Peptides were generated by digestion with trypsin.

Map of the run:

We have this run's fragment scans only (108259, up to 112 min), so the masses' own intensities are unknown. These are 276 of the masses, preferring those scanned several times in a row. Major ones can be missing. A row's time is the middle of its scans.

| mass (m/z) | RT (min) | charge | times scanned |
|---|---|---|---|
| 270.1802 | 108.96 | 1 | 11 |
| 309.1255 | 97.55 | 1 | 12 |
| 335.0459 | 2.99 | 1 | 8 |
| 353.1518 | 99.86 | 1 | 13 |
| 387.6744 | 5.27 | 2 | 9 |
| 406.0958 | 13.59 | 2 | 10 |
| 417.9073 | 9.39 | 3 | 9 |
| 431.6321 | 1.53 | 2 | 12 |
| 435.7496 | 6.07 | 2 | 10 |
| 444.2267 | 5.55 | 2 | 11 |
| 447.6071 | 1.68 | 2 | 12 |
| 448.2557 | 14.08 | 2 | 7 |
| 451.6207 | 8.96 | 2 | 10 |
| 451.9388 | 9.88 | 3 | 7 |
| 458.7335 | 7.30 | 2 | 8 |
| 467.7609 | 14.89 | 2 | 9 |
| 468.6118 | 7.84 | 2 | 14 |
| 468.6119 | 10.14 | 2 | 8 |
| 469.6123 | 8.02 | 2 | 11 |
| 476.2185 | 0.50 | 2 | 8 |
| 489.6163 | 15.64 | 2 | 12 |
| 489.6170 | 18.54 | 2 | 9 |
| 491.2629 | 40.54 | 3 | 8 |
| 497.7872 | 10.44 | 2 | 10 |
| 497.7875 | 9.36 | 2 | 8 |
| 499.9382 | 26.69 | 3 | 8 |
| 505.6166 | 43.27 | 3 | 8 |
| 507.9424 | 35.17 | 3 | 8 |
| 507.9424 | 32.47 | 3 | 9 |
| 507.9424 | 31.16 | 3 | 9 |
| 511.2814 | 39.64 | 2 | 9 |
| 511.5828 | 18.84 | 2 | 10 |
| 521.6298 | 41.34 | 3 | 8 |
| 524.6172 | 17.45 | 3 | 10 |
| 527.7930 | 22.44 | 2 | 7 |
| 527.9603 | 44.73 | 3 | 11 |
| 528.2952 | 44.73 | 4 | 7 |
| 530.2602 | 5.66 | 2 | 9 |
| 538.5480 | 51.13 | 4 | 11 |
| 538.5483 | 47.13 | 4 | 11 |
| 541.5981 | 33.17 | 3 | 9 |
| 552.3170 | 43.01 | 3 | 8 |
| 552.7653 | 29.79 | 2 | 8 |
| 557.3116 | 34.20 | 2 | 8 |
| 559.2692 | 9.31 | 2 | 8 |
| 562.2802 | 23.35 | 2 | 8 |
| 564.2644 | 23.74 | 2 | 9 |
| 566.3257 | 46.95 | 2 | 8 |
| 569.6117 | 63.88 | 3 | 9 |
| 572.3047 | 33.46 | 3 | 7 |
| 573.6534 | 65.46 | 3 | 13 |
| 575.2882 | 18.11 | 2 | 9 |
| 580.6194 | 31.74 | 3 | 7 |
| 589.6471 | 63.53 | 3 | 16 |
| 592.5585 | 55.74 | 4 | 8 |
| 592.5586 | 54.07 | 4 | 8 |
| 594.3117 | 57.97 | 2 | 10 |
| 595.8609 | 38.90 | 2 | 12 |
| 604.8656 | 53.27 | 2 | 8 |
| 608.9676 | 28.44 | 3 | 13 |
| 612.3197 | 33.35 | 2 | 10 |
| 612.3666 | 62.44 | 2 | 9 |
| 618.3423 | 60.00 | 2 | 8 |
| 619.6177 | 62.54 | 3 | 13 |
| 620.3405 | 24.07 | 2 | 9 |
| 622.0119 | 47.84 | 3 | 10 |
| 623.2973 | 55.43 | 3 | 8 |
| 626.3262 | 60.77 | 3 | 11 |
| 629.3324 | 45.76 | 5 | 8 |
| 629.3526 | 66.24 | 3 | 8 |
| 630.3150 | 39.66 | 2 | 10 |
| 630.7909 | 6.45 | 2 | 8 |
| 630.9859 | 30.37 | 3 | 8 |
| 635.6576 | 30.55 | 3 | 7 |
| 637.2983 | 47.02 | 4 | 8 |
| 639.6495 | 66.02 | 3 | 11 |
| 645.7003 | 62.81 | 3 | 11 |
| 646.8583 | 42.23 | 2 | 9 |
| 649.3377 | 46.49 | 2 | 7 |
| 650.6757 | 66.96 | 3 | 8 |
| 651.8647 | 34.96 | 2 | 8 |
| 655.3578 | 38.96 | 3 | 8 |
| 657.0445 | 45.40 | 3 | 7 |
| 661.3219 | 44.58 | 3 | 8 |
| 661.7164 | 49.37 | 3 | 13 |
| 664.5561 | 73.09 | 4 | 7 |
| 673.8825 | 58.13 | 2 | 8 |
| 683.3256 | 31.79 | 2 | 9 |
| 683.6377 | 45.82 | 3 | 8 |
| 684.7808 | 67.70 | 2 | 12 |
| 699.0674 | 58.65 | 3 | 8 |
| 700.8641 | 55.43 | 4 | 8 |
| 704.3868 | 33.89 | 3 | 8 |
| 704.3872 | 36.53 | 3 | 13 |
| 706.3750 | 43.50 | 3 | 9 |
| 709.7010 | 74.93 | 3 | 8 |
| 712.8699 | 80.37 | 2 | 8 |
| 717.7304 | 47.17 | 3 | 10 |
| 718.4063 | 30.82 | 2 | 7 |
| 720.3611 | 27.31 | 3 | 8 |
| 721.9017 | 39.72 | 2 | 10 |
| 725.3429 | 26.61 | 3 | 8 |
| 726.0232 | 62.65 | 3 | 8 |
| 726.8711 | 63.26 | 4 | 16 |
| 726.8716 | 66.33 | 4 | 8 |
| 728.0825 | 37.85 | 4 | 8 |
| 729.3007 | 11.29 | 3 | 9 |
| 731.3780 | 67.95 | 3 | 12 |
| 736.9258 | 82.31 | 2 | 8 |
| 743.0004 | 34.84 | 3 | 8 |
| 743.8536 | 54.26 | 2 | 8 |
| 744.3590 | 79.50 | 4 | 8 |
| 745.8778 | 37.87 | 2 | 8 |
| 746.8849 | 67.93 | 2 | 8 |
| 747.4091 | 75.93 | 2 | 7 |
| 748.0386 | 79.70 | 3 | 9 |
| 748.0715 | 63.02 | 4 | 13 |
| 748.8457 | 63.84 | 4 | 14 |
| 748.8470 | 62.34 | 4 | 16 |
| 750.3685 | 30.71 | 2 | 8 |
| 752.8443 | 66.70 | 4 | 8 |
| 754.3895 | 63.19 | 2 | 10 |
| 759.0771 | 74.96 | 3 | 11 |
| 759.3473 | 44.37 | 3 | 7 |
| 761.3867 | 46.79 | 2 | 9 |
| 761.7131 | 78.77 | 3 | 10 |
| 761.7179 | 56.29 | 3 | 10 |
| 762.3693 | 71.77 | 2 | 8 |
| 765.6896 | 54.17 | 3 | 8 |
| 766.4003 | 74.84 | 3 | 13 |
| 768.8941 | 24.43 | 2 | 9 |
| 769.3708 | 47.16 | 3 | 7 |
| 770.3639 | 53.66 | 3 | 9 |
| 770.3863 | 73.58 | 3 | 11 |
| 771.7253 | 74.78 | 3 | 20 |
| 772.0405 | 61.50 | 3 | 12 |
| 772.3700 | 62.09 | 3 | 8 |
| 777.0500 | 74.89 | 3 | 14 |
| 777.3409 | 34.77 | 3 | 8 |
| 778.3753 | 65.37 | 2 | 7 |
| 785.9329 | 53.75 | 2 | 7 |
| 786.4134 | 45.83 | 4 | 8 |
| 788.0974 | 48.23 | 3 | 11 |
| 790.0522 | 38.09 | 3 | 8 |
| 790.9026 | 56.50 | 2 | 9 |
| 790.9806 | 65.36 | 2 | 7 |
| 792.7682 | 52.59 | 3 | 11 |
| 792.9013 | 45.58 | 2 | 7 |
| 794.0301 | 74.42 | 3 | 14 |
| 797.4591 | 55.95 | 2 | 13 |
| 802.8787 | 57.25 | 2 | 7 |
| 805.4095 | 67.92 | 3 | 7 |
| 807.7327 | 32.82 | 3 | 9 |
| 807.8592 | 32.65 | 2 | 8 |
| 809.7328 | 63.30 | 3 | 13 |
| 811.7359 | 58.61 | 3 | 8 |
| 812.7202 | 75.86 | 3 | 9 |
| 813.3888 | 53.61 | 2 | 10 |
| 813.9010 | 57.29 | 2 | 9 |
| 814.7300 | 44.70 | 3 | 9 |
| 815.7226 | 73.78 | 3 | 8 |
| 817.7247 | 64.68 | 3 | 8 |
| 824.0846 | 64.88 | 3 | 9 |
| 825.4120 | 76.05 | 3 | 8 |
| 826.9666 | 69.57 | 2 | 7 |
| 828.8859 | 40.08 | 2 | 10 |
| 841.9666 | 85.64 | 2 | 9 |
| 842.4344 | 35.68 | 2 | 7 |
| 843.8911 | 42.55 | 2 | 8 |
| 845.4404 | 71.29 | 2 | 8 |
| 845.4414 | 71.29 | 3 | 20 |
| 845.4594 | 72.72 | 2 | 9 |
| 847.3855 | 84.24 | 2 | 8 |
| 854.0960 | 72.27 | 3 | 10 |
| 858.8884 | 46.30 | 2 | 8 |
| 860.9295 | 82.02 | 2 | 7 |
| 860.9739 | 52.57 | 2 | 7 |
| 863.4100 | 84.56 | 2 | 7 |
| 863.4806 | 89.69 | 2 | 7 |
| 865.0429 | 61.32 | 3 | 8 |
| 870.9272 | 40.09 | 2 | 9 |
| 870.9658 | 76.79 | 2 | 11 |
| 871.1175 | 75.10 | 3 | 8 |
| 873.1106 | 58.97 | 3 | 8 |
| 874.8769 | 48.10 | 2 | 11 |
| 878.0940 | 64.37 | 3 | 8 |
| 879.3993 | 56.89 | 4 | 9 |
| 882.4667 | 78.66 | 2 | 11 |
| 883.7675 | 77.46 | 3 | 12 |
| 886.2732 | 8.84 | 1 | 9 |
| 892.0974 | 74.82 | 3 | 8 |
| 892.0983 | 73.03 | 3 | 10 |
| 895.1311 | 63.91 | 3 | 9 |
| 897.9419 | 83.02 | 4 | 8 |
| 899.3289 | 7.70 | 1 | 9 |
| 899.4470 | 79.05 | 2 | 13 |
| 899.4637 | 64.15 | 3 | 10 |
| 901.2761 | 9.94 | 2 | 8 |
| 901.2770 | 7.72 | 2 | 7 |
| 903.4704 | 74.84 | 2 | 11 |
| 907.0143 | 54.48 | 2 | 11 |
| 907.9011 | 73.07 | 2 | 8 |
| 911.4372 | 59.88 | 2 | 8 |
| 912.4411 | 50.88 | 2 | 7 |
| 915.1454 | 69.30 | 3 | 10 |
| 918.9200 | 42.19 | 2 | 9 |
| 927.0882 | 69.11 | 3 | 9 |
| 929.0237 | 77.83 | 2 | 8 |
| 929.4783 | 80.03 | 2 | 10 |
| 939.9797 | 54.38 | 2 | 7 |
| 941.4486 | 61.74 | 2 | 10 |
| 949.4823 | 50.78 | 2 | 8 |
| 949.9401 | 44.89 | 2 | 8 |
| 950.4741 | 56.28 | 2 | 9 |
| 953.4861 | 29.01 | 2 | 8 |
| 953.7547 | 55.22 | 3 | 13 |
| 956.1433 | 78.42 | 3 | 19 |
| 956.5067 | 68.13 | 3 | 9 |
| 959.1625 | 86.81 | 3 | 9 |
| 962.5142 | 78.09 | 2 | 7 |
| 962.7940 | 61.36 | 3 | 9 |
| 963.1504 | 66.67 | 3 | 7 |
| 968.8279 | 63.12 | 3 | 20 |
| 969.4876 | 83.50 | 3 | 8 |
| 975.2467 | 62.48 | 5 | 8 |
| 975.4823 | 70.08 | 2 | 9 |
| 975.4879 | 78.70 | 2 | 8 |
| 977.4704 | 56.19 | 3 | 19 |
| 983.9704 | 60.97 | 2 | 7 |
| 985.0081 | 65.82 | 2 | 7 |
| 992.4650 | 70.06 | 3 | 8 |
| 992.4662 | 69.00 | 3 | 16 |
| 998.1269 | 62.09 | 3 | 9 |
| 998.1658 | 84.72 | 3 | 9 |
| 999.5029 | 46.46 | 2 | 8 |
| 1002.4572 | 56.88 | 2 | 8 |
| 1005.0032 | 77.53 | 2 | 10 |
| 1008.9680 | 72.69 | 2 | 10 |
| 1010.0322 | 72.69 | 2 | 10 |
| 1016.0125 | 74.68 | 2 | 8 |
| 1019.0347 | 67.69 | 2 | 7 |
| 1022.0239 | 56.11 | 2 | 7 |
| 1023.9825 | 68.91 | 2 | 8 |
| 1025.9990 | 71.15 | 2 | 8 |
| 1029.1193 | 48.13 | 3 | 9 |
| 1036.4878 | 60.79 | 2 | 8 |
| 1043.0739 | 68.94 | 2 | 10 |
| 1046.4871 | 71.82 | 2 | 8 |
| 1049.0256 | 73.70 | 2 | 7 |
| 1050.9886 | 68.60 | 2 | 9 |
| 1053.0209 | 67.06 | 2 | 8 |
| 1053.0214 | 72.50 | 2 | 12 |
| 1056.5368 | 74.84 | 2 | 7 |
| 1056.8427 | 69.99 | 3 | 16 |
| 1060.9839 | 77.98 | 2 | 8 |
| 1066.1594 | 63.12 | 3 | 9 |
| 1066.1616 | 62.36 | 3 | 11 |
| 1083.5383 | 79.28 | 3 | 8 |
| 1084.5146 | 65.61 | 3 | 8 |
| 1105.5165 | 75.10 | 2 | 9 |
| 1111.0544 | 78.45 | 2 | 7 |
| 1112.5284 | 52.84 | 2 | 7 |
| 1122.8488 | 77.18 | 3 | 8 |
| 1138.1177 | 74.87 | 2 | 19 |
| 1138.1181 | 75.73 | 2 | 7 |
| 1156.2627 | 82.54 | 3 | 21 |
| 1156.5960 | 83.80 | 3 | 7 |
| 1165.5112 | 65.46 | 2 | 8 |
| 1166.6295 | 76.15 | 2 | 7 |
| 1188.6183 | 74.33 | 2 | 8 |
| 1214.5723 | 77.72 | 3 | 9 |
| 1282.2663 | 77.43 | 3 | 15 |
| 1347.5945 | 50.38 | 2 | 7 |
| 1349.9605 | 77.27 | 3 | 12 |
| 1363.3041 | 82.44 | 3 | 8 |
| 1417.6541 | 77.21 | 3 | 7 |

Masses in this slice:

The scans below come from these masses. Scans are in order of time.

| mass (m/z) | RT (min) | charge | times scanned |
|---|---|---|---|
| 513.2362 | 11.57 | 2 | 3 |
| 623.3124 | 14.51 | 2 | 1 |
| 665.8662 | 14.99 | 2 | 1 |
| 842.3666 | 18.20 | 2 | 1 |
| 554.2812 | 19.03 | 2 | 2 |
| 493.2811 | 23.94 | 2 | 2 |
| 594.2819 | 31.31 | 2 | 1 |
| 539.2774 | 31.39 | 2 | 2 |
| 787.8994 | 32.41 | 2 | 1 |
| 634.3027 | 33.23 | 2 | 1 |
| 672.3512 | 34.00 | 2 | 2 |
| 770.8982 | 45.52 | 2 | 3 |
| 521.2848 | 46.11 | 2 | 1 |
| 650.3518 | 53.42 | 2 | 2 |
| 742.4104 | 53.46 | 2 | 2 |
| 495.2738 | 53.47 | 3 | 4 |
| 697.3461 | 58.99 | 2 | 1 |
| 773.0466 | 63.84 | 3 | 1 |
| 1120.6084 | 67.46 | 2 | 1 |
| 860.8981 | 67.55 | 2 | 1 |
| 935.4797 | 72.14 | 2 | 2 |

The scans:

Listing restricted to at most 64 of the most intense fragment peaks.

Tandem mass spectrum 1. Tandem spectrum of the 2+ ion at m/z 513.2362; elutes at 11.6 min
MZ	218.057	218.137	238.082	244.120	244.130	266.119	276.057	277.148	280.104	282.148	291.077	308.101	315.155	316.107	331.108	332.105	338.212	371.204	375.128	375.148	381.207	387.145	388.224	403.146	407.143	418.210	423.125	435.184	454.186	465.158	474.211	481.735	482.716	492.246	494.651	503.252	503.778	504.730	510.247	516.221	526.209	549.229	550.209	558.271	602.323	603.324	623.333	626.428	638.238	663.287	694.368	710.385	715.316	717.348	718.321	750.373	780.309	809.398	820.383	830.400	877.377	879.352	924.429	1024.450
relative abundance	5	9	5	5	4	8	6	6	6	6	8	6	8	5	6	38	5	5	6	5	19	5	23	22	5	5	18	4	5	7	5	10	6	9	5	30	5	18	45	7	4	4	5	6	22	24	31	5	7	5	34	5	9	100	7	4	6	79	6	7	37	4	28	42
Peak annotations:
b3 332.105
a4 375.148
y3 381.207
b4 403.146
y4-H2O 492.246
precursor-NH3++ 504.730
y4 510.247
b5 516.221
y5 623.333
y6 694.368
y7 809.398
b8 879.352
y8 924.429
Peptide call: TDDAIEYAK 95%

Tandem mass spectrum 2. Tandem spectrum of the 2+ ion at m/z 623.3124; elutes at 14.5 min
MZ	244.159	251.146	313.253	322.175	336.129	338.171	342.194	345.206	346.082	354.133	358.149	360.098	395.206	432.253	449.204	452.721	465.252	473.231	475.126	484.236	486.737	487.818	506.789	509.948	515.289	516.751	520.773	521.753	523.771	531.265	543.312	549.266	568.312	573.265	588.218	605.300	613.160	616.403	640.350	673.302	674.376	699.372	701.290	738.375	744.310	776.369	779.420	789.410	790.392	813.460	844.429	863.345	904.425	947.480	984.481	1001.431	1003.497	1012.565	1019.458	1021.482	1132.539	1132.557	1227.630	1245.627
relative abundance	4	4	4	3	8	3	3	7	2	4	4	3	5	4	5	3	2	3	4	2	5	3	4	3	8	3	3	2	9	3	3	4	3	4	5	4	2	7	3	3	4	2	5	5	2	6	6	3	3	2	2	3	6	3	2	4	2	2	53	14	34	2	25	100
Peak annotations:
b3 342.194
y6++ 395.206
y3 432.253
y7++ 452.721
a6 673.302
y5 674.376
b6 701.290
y6 789.410
y7 904.425
y8-H2O 1001.431
y8 1019.458
y9 1132.557
precursor 1245.627
Peptide call: IIDDDELKER 99%

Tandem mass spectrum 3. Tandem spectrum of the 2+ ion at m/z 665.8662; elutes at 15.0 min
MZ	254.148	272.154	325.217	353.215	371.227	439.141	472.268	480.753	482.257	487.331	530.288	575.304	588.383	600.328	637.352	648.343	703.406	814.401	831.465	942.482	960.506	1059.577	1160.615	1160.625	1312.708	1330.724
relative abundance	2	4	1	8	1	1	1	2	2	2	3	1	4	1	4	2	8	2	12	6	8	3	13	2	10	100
Peak annotations:
b3-H2O 254.148
b4-H2O 353.215
b4 371.227
y8++ 480.753
b5-H2O 482.257
y4 487.331
y9++ 530.288
y5 588.383
y11++ 637.352
y6 703.406
y7 831.465
y8-H2O 942.482
y8 960.506
y9 1059.577
y10 1160.625
precursor 1330.724
Peptide call: GLTVEQDTALRK 99%

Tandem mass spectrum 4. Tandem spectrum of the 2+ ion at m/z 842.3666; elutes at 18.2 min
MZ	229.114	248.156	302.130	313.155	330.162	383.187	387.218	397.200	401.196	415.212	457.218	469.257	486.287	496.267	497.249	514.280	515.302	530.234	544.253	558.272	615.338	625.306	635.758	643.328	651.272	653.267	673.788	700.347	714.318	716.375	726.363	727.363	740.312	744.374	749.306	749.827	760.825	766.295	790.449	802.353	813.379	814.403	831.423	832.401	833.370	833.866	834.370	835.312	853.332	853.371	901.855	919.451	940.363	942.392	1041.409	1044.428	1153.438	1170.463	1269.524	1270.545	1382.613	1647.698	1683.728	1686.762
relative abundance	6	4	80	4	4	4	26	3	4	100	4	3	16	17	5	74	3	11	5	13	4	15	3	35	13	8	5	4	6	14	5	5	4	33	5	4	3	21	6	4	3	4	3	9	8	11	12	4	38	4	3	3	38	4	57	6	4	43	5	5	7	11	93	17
Peak annotations:
y2 248.156
b3 302.130
internal VET 330.162
b4 415.212
a5 486.287
b5-H2O 496.267
b5 514.280
b6 643.328
y5 651.272
a7 716.375
b7-H2O 726.363
y13-H2O++ 740.312
b7 744.374
y6 766.295
b8 831.423
precursor-H2O++ 833.370
precursor-NH3++ 833.866
precursor-NH3++ isotope 834.370
y7-H2O 835.312
y7 853.332
y8 940.363
y9 1041.409
y10-NH3 1153.438
y10 1170.463
y11 1269.524
y12 1382.613
precursor 1683.728
Peptide call: SVDIVETSSDDC[Carbamidomethyl]QTK 99%

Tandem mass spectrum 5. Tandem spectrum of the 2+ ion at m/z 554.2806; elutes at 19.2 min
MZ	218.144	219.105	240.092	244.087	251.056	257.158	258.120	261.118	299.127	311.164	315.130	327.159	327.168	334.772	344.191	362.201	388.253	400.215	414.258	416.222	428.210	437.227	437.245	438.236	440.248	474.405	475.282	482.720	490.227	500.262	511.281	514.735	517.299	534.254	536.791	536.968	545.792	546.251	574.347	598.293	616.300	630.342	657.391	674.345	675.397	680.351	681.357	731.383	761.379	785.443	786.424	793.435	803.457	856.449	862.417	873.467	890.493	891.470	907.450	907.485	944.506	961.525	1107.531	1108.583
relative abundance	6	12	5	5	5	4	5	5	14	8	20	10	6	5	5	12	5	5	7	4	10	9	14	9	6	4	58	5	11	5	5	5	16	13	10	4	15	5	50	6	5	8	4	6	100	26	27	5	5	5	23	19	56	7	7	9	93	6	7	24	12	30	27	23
Peak annotations:
y2-H2O 257.158
b3 315.130
y3 388.253
a4 400.215
b4 428.210
y4-NH3 500.262
y4 517.299
y5 680.351
y6 793.435
y7 907.485
Peptide call: AENLYEIQK 90%
Further peaks fit a co-eluting peptide: FASQTVLGSAK (2+, m/z 554.80): y4 362.201, y5 475.282, y6 574.347, y7 675.397, y8 803.457, y9 890.493, y10 961.525

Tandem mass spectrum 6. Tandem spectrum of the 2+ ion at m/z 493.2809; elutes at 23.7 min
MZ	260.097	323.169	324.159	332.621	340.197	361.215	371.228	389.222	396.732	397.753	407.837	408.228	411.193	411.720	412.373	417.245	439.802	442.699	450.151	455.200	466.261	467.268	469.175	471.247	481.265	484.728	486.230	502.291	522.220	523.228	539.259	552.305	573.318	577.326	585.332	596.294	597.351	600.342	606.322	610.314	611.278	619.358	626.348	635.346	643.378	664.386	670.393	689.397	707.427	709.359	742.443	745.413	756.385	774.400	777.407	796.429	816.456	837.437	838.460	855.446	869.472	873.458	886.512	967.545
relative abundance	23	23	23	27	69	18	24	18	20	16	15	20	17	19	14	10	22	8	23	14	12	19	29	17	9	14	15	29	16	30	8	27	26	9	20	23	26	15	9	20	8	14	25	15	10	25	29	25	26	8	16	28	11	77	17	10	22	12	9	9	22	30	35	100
Peak annotations: no ion series assigned
Peptide call: none found

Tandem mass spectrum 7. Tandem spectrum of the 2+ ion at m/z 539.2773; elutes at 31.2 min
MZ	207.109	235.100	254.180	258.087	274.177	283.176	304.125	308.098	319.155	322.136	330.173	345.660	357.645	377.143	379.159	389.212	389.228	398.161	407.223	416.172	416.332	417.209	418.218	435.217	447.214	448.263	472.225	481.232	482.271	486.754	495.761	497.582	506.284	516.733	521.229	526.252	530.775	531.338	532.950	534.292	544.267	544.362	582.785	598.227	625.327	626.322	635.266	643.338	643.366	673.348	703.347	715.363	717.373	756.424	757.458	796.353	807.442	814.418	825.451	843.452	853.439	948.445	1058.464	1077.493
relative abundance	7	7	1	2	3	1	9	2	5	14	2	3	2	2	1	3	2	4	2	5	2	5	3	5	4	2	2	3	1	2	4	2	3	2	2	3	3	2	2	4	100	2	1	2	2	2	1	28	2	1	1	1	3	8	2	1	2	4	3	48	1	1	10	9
Peak annotations:
a2 207.109
b3-H2O 304.125
y3 319.155
b3 322.136
internal PQGD 398.161
a4 407.223
b4-H2O 417.209
b4 435.217
y4 447.214
y9-H2O++ 486.754
y9++ 495.761
y5-H2O 526.252
precursor-NH3++ 530.775
b5 534.292
y5 544.267
y6-H2O 625.327
y6-NH3 626.322
y6 643.338
y7 756.424
y8-H2O 825.451
y8 843.452
Peptide call: SFSLVPQGDK 99%

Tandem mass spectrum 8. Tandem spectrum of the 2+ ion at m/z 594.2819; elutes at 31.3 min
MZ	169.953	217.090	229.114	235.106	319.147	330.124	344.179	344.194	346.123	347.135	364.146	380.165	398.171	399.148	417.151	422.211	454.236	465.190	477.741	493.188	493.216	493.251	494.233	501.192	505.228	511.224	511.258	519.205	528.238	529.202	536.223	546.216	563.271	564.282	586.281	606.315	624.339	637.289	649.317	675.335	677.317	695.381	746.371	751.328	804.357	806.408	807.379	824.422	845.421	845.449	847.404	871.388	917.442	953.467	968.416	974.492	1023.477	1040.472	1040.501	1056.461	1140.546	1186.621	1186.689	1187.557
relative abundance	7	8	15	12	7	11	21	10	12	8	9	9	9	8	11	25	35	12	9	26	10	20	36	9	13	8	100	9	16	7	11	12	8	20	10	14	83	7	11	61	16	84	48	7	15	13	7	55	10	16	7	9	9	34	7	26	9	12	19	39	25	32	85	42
Peak annotations:
b2 235.106
internal SEE 346.123
b3 364.146
internal GHNA 380.165
internal IGHN 422.211
y4 454.236
b4 493.188
b9++ 493.216
y5-NH3 494.233
y5 511.258
b5-H2O 546.216
y6 624.339
a6 649.317
b6 677.317
y7 695.381
y8-H2O 806.408
y8-NH3 807.379
y8 824.422
b8 871.388
y9 953.467
b9-NH3 968.416
y10-NH3 1023.477
y10 1040.501
b10 1056.461
precursor 1187.557
Peptide call: FSEEAIGHNAL 99%

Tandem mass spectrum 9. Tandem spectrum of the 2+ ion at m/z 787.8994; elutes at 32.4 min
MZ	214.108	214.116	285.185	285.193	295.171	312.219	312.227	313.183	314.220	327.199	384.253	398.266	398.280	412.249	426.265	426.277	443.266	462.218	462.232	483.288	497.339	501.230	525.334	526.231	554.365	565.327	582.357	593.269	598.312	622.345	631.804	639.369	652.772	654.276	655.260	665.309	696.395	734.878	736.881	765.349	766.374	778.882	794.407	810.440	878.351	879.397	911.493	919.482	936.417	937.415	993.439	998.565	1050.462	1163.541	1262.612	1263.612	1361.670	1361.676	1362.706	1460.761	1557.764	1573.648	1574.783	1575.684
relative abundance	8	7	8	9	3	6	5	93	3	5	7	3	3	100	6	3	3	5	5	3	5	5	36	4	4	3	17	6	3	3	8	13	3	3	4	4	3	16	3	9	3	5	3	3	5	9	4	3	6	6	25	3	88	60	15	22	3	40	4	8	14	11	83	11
Peak annotations:
b2 214.116
a3 285.193
b3-H2O 295.171
internal VVI 312.227
b3 313.183
internal VIGG 327.199
b4 412.249
y4 462.232
a5 497.339
b5 525.334
a6 554.365
b6-NH3 565.327
b6 582.357
y5 593.269
b7-NH3 622.345
y13++ 631.804
b7 639.369
b8 696.395
y7 765.349
precursor-H2O++ 778.882
b9 810.440
y8 879.397
b10 911.493
y9 936.417
y9 isotope 937.415
y10 993.439
y11 1050.462
y12 1163.541
y13 1262.612
y13 isotope 1263.612
y14 1361.676
y15 1460.761
precursor 1574.783
Peptide call: NVVVIGGGNTAMDTAR 99%

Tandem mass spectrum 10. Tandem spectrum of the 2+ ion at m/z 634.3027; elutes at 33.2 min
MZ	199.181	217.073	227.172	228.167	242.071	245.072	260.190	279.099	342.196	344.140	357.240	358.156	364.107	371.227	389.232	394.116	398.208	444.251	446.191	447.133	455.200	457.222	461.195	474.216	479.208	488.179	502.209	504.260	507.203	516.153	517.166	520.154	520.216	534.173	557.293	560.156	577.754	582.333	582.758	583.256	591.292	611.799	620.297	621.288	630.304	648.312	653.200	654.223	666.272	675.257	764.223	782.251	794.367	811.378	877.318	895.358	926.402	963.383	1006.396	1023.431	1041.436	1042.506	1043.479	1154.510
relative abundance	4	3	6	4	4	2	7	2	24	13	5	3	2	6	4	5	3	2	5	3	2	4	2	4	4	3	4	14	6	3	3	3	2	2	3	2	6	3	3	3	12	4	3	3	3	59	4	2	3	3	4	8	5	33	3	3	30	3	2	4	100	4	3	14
Peak annotations:
b2 227.172
b3 342.196
internal IDD 344.140
b4 457.222
b8-NH3++ 474.216
y9++ 577.754
y6 811.378
y7 926.402
y8 1041.436
y9 1154.510
Peptide call: IIDDDELKER plus a sodium ion in place of a proton (+21.982 Da), site not determined 40%

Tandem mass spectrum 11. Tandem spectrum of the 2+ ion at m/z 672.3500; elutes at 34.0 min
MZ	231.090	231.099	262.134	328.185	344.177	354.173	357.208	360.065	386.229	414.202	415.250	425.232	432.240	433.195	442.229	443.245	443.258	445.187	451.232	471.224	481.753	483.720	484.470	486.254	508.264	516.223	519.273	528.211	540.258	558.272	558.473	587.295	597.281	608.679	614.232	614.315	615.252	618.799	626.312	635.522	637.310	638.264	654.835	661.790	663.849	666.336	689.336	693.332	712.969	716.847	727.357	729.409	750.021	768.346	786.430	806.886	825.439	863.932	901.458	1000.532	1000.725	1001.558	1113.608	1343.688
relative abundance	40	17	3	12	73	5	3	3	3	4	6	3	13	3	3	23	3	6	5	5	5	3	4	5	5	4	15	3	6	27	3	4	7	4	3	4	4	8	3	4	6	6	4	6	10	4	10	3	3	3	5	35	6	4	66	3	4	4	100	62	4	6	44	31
Peak annotations:
b2 231.099
internal IVD 328.185
b3 344.177
y3-H2O 357.208
a4 415.250
b4-H2O 425.232
y4 432.240
y9-H2O++ 442.229
b4 443.245
y9++ 451.232
y5 519.273
b5-H2O 540.258
b5 558.272
b6-H2O 597.281
precursor-NH3++ 663.849
y7 729.409
y8 786.430
b8 825.439
y9 901.458
y10 1000.532
y11 1113.608
precursor 1343.688
Peptide call: TEIVDGPISGEVK 99%

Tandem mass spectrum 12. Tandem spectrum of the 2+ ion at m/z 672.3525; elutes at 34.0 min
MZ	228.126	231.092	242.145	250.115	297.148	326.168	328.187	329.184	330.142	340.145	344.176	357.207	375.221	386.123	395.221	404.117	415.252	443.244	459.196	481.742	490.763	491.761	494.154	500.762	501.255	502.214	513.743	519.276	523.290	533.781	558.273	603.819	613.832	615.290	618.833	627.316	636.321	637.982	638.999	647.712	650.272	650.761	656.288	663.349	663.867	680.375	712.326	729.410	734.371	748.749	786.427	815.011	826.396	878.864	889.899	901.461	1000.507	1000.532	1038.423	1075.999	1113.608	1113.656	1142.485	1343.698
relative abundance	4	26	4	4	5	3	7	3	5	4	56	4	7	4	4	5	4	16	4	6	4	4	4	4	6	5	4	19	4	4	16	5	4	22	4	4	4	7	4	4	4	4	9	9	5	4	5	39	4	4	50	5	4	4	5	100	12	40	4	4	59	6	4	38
The same precursor as scan 11 and at about the same time. Shared peaks include that scan's b4, b5, y5, y7, y8, y9, y10 and y11.
Peak annotations:
b2 231.092
b3-H2O 326.168
internal IVD 328.187
b3 344.176
y3-H2O 357.207
y3 375.221
a4 415.252
b4 443.244
y10-H2O++ 491.761
y10++ 500.762
y5-H2O 501.255
y5 519.276
b5 558.273
b6 615.290
precursor-H2O++ 663.349
y7 729.410
y8 786.427
y9 901.461
y10 1000.532
y11 1113.608
precursor 1343.698
Peptide call: TEIVDGPISGEVK 99%

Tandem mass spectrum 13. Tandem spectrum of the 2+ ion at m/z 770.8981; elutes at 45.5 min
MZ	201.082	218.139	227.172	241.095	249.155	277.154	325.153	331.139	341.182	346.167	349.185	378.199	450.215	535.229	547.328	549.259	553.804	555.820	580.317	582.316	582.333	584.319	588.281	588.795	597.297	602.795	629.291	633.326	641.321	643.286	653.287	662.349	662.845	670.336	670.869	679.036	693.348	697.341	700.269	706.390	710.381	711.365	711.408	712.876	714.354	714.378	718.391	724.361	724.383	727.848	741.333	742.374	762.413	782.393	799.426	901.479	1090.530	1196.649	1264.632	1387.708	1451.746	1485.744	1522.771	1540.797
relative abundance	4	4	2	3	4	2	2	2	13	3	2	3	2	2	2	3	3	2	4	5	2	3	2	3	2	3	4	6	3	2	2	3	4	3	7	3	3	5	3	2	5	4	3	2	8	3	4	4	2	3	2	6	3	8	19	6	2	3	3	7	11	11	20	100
Peak annotations: no ion series assigned
Peptide call: unidentified

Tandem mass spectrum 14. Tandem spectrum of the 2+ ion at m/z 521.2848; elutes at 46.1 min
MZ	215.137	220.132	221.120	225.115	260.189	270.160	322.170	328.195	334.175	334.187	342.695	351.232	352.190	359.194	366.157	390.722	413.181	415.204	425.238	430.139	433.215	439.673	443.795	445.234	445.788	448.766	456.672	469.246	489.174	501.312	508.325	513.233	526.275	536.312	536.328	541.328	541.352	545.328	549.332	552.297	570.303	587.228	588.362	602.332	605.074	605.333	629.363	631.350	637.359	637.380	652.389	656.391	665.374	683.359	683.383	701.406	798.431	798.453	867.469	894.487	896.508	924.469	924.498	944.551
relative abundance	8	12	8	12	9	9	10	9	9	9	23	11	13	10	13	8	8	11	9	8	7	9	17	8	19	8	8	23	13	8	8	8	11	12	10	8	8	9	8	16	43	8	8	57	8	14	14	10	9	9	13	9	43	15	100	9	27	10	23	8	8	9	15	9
Peak annotations:
y4 359.194
b7++ 390.722
b8-H2O++ 425.238
b5-H2O 552.297
b5 570.303
b6-H2O 665.374
b6 683.383
b8 867.469
y9 894.487
b9 924.498
Peptide call: FALHTLPSGV 99%

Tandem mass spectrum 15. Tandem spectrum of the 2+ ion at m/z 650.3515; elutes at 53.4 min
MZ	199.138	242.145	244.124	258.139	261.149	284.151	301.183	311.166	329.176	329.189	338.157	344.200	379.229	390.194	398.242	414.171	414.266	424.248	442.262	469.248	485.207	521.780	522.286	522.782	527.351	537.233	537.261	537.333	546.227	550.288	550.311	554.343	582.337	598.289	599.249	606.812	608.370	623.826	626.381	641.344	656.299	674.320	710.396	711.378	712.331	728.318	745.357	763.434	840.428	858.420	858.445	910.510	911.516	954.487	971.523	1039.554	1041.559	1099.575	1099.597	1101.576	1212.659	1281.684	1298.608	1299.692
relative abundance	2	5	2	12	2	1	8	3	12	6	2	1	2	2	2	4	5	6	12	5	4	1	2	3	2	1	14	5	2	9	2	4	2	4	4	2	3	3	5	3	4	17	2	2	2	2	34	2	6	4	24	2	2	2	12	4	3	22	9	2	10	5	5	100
Peak annotations:
internal LGA 242.145
y2-NH3 244.124
b3 258.139
y2 261.149
a4 301.183
b4-H2O 311.166
b4 329.176
y3 390.194
internal HFE 414.171
a5 414.266
b5-H2O 424.248
b5 442.262
internal LAHF 469.248
internal AHFE 485.207
y9++ 521.780
y9++ isotope 522.286
y4 537.261
b6-H2O 537.333
y10++ 550.288
b7-H2O 608.370
b7 626.381
precursor-H2O++ 641.344
y5-H2O 656.299
y5 674.320
y6-NH3 728.318
y6 745.357
b8 763.434
y7-H2O 840.428
y7 858.445
b9 910.510
b9 isotope 911.516
y8-NH3 954.487
y8 971.523
b10 1039.554
y10 1099.597
y11 1212.659
precursor 1299.692
Peptide call: SLGALLAHFENK 99%

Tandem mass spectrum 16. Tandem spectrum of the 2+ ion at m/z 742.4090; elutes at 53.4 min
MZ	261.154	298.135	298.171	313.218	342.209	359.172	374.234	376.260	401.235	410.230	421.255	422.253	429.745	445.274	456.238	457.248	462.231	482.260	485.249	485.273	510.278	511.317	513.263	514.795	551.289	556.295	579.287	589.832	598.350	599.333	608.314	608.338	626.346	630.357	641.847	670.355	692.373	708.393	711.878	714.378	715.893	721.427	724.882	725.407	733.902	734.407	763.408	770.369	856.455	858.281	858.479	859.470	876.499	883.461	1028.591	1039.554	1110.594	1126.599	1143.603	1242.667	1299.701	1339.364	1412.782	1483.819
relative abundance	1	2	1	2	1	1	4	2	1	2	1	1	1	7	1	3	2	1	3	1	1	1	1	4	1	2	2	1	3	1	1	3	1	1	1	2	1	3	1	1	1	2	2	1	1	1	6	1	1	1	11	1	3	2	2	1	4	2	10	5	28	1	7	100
Peak annotations:
y2 261.154
y3 374.234
internal GIHL 421.255
y7++ 429.745
y4 445.274
b5 456.238
internal YALN 462.231
internal HLYA 485.249
a6 485.273
b6 513.263
y9++ 514.795
a7 598.350
y5 608.338
b7 626.346
y12-NH3++ 641.847
y6 721.427
precursor-NH3++ 733.902
precursor-NH3++ isotope 734.407
b8 763.408
y7 858.479
b9 876.499
y9 1028.591
b10 1039.554
b11 1110.594
y10-NH3 1126.599
y10 1143.603
y11 1242.667
y12 1299.701
y13 1412.782
precursor 1483.819
Peptide call: ALGVDGIHLYALNK 99%

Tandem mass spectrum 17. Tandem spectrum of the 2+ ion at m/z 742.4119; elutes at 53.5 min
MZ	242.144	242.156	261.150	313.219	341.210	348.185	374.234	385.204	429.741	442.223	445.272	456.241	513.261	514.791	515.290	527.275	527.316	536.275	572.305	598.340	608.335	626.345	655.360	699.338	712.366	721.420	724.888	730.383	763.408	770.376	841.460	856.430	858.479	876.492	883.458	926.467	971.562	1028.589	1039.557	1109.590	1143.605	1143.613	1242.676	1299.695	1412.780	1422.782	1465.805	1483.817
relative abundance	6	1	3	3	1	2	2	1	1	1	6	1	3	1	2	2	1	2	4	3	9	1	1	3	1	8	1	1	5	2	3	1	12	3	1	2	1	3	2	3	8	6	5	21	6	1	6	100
Same precursor as scan 16 and at about the same time. Shared peaks include scan 16's y7, y7++, y9, y9++, y10, y11, y12 and y13.
Peak annotations:
b3 242.144
y2 261.150
a4 313.219
b4 341.210
y3 374.234
internal LGVD 385.204
y7++ 429.741
y4 445.272
b5 456.241
b6 513.261
y9++ 514.791
y10++ 572.305
y5 608.335
b7 626.345
y6 721.420
b8 763.408
y7-NH3 841.460
y7 858.479
b9 876.492
y8 971.562
y9 1028.589
b10 1039.557
y10 1143.613
y11 1242.676
y12 1299.695
y13 1412.780
precursor 1483.817
Peptide call: ALGVDGIHLYALNK 99%

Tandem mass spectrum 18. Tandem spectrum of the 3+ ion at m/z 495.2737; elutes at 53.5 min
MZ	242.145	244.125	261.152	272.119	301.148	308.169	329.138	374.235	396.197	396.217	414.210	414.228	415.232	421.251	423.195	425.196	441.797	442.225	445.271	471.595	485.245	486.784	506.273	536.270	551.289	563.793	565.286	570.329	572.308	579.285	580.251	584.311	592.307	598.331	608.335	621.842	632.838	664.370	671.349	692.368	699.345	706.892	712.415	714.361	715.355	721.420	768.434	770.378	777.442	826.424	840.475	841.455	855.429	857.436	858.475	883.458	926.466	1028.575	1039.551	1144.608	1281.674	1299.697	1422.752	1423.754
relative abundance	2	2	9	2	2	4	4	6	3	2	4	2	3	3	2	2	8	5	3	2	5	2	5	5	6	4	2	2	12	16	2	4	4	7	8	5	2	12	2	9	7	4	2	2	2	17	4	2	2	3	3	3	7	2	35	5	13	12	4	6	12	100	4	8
Same neutral mass as scan 16, in a different charge state and at about the same time. Shared peaks include that scan's y2, y3, y4, y5, y6, y7, y9 and y12.
Peak annotations:
b3 242.145
y2-NH3 244.125
y2 261.152
internal GVD 272.119
internal GIH 308.169
y3 374.235
internal HLY 414.210
internal GIHL 421.251
internal DGIH 423.195
y4 445.271
y13+++ 471.595
internal HLYA 485.245
y9-NH3++ 506.273
y10-NH3++ 563.793
y10++ 572.308
y5 608.335
y11++ 621.842
y13++ 706.892
y6 721.420
y7-NH3 841.455
y7 858.475
y9 1028.575
b10 1039.551
y12-H2O 1281.674
y12 1299.697
Peptide call: ALGVDGIHLYALNK 99%

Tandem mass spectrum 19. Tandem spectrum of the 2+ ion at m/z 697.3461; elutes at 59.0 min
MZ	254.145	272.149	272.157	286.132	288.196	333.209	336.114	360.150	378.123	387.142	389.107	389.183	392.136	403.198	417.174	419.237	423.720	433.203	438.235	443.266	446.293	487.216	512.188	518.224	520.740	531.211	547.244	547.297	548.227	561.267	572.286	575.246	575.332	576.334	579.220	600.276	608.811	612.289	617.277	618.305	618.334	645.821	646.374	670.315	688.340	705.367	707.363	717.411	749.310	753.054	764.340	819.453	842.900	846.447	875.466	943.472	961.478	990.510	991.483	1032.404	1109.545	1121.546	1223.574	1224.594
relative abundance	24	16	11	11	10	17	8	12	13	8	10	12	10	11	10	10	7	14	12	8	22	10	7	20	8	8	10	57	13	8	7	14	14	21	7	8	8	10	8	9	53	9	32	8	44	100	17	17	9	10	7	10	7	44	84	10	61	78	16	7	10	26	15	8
Peak annotations:
b3 286.132
y3 333.209
b4 433.203
y4 446.293
b5 548.227
y5 575.332
y11++ 612.289
y6 646.374
precursor-H2O++ 688.340
y7 717.411
y8 846.447
y9-H2O 943.472
y9 961.478
y11 1223.574
Peptide call: GIDFDEAAEIVSK 99%

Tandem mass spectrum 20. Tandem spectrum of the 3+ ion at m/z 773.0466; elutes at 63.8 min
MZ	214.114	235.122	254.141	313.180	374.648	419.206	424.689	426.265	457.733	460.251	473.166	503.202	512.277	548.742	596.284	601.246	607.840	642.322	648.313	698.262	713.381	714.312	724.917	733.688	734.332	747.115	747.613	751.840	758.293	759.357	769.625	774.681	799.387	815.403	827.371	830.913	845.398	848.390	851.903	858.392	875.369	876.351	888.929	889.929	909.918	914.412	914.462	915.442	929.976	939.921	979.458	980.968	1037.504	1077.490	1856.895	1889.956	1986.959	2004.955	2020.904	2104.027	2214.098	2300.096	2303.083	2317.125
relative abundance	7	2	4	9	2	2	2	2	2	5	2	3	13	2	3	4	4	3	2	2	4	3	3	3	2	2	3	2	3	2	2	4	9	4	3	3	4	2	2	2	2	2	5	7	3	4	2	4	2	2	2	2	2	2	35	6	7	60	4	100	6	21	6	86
Peak annotations:
b2 214.114
b3 313.180
b4 460.251
y4 512.277
y7 799.387
y8 914.412
y17-H2O 1986.959
y17 2004.955
y18 2104.027
precursor 2317.125
Peptide call: NVVFGIRPEDIYDSAEHLDK 90%

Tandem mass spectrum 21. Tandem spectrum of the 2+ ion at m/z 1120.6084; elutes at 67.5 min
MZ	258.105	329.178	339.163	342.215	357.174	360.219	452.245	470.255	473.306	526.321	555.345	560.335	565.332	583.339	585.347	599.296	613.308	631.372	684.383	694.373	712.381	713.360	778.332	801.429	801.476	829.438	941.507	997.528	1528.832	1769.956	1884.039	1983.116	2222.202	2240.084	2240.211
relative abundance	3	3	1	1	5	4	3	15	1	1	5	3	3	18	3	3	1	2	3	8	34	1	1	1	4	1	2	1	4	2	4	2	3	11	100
Peak annotations:
b3 258.105
a4 329.178
b4-H2O 339.163
b4 357.174
y4 360.219
b5-H2O 452.245
b5 470.255
y5 473.306
a6 555.345
y6 560.335
b6-H2O 565.332
b6 583.339
y7 631.372
a7 684.383
b7-H2O 694.373
b7 712.381
y9 801.476
y18++ 829.438
b10 997.528
y17 1528.832
y20 1884.039
y21 1983.116
Peptide call: EGAVIIEPTSGNTGIGLASIAAAK 90%

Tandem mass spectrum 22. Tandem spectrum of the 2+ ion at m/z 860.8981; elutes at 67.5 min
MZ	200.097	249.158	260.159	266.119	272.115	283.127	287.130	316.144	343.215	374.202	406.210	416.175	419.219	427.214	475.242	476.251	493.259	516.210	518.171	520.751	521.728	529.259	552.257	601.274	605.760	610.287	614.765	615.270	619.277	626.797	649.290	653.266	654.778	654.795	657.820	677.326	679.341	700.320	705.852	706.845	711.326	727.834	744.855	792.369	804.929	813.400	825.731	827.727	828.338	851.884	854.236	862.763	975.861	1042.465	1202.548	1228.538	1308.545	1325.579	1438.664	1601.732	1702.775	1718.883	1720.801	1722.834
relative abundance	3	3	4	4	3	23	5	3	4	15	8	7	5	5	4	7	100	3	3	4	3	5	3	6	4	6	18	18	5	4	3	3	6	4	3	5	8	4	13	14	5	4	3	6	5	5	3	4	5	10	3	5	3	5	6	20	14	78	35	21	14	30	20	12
Peak annotations:
y2 283.127
b3 287.130
internal PIY 374.202
b4 416.175
y4 493.259
b9++ 521.728
b5 529.259
b10-H2O++ 605.760
b10++ 614.765
b10++ isotope 615.270
b11-NH3++ 654.778
y5 679.341
b12-NH3++ 711.326
b13-H2O++ 792.369
precursor-H2O++ 851.884
b9 1042.465
b10 1228.538
b11-NH3 1308.545
b11 1325.579
b12 1438.664
b13 1601.732
Peptide call: SAQELFHDNWPIYT 99%

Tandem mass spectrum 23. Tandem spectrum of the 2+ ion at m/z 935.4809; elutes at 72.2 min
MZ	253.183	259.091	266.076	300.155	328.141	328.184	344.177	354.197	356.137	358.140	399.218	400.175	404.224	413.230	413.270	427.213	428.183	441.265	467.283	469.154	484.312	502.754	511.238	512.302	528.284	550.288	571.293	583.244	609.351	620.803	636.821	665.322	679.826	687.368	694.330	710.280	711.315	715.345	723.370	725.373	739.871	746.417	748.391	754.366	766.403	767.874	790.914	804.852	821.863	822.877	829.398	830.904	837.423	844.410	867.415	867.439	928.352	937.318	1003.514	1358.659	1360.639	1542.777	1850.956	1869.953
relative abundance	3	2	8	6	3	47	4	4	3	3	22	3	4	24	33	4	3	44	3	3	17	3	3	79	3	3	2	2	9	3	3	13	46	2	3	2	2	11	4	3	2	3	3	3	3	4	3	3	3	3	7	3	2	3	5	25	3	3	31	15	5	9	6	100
Peak annotations:
internal EE 259.091
internal DIA 300.155
b3 328.184
internal VDIA 399.218
a4 413.270
b4 441.265
a5 484.312
b5 512.302
y4 550.288
b6 609.351
y5 665.322
y12++ 679.826
y13++ 715.345
y15++ 829.398
b8 867.439
y9 1003.514
y12 1358.659
y14 1542.777
precursor 1869.953
Peptide call: LVDIAPEEPGAIDFIDR 99%

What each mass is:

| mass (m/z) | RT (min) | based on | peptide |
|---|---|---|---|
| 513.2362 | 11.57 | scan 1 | TDDAIEYAK |
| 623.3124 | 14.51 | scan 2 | IIDDDELKER |
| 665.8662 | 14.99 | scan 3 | GLTVEQDTALRK |
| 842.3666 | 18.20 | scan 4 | SVDIVETSSDDC[Carbamidomethyl]QTK |
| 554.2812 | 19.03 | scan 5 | AENLYEIQK |
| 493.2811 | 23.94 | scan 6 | unknown |
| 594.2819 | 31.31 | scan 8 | FSEEAIGHNAL |
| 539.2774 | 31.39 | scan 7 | SFSLVPQGDK |
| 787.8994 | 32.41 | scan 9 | NVVVIGGGNTAMDTAR |
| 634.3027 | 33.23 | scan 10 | IIDDDELKER, carrying a sodium ion in place of a proton (+21.982 Da) at an undetermined site (only a guess) |
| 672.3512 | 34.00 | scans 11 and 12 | TEIVDGPISGEVK |
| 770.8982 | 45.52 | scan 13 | unknown |
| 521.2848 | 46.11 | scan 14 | FALHTLPSGV |
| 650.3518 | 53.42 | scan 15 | SLGALLAHFENK |
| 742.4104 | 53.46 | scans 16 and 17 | ALGVDGIHLYALNK |
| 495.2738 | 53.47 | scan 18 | ALGVDGIHLYALNK |
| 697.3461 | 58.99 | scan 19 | GIDFDEAAEIVSK |
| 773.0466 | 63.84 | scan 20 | NVVFGIRPEDIYDSAEHLDK |
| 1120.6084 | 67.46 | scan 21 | EGAVIIEPTSGNTGIGLASIAAAK |
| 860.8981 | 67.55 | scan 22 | SAQELFHDNWPIYT |
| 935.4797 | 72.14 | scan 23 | LVDIAPEEPGAIDFIDR |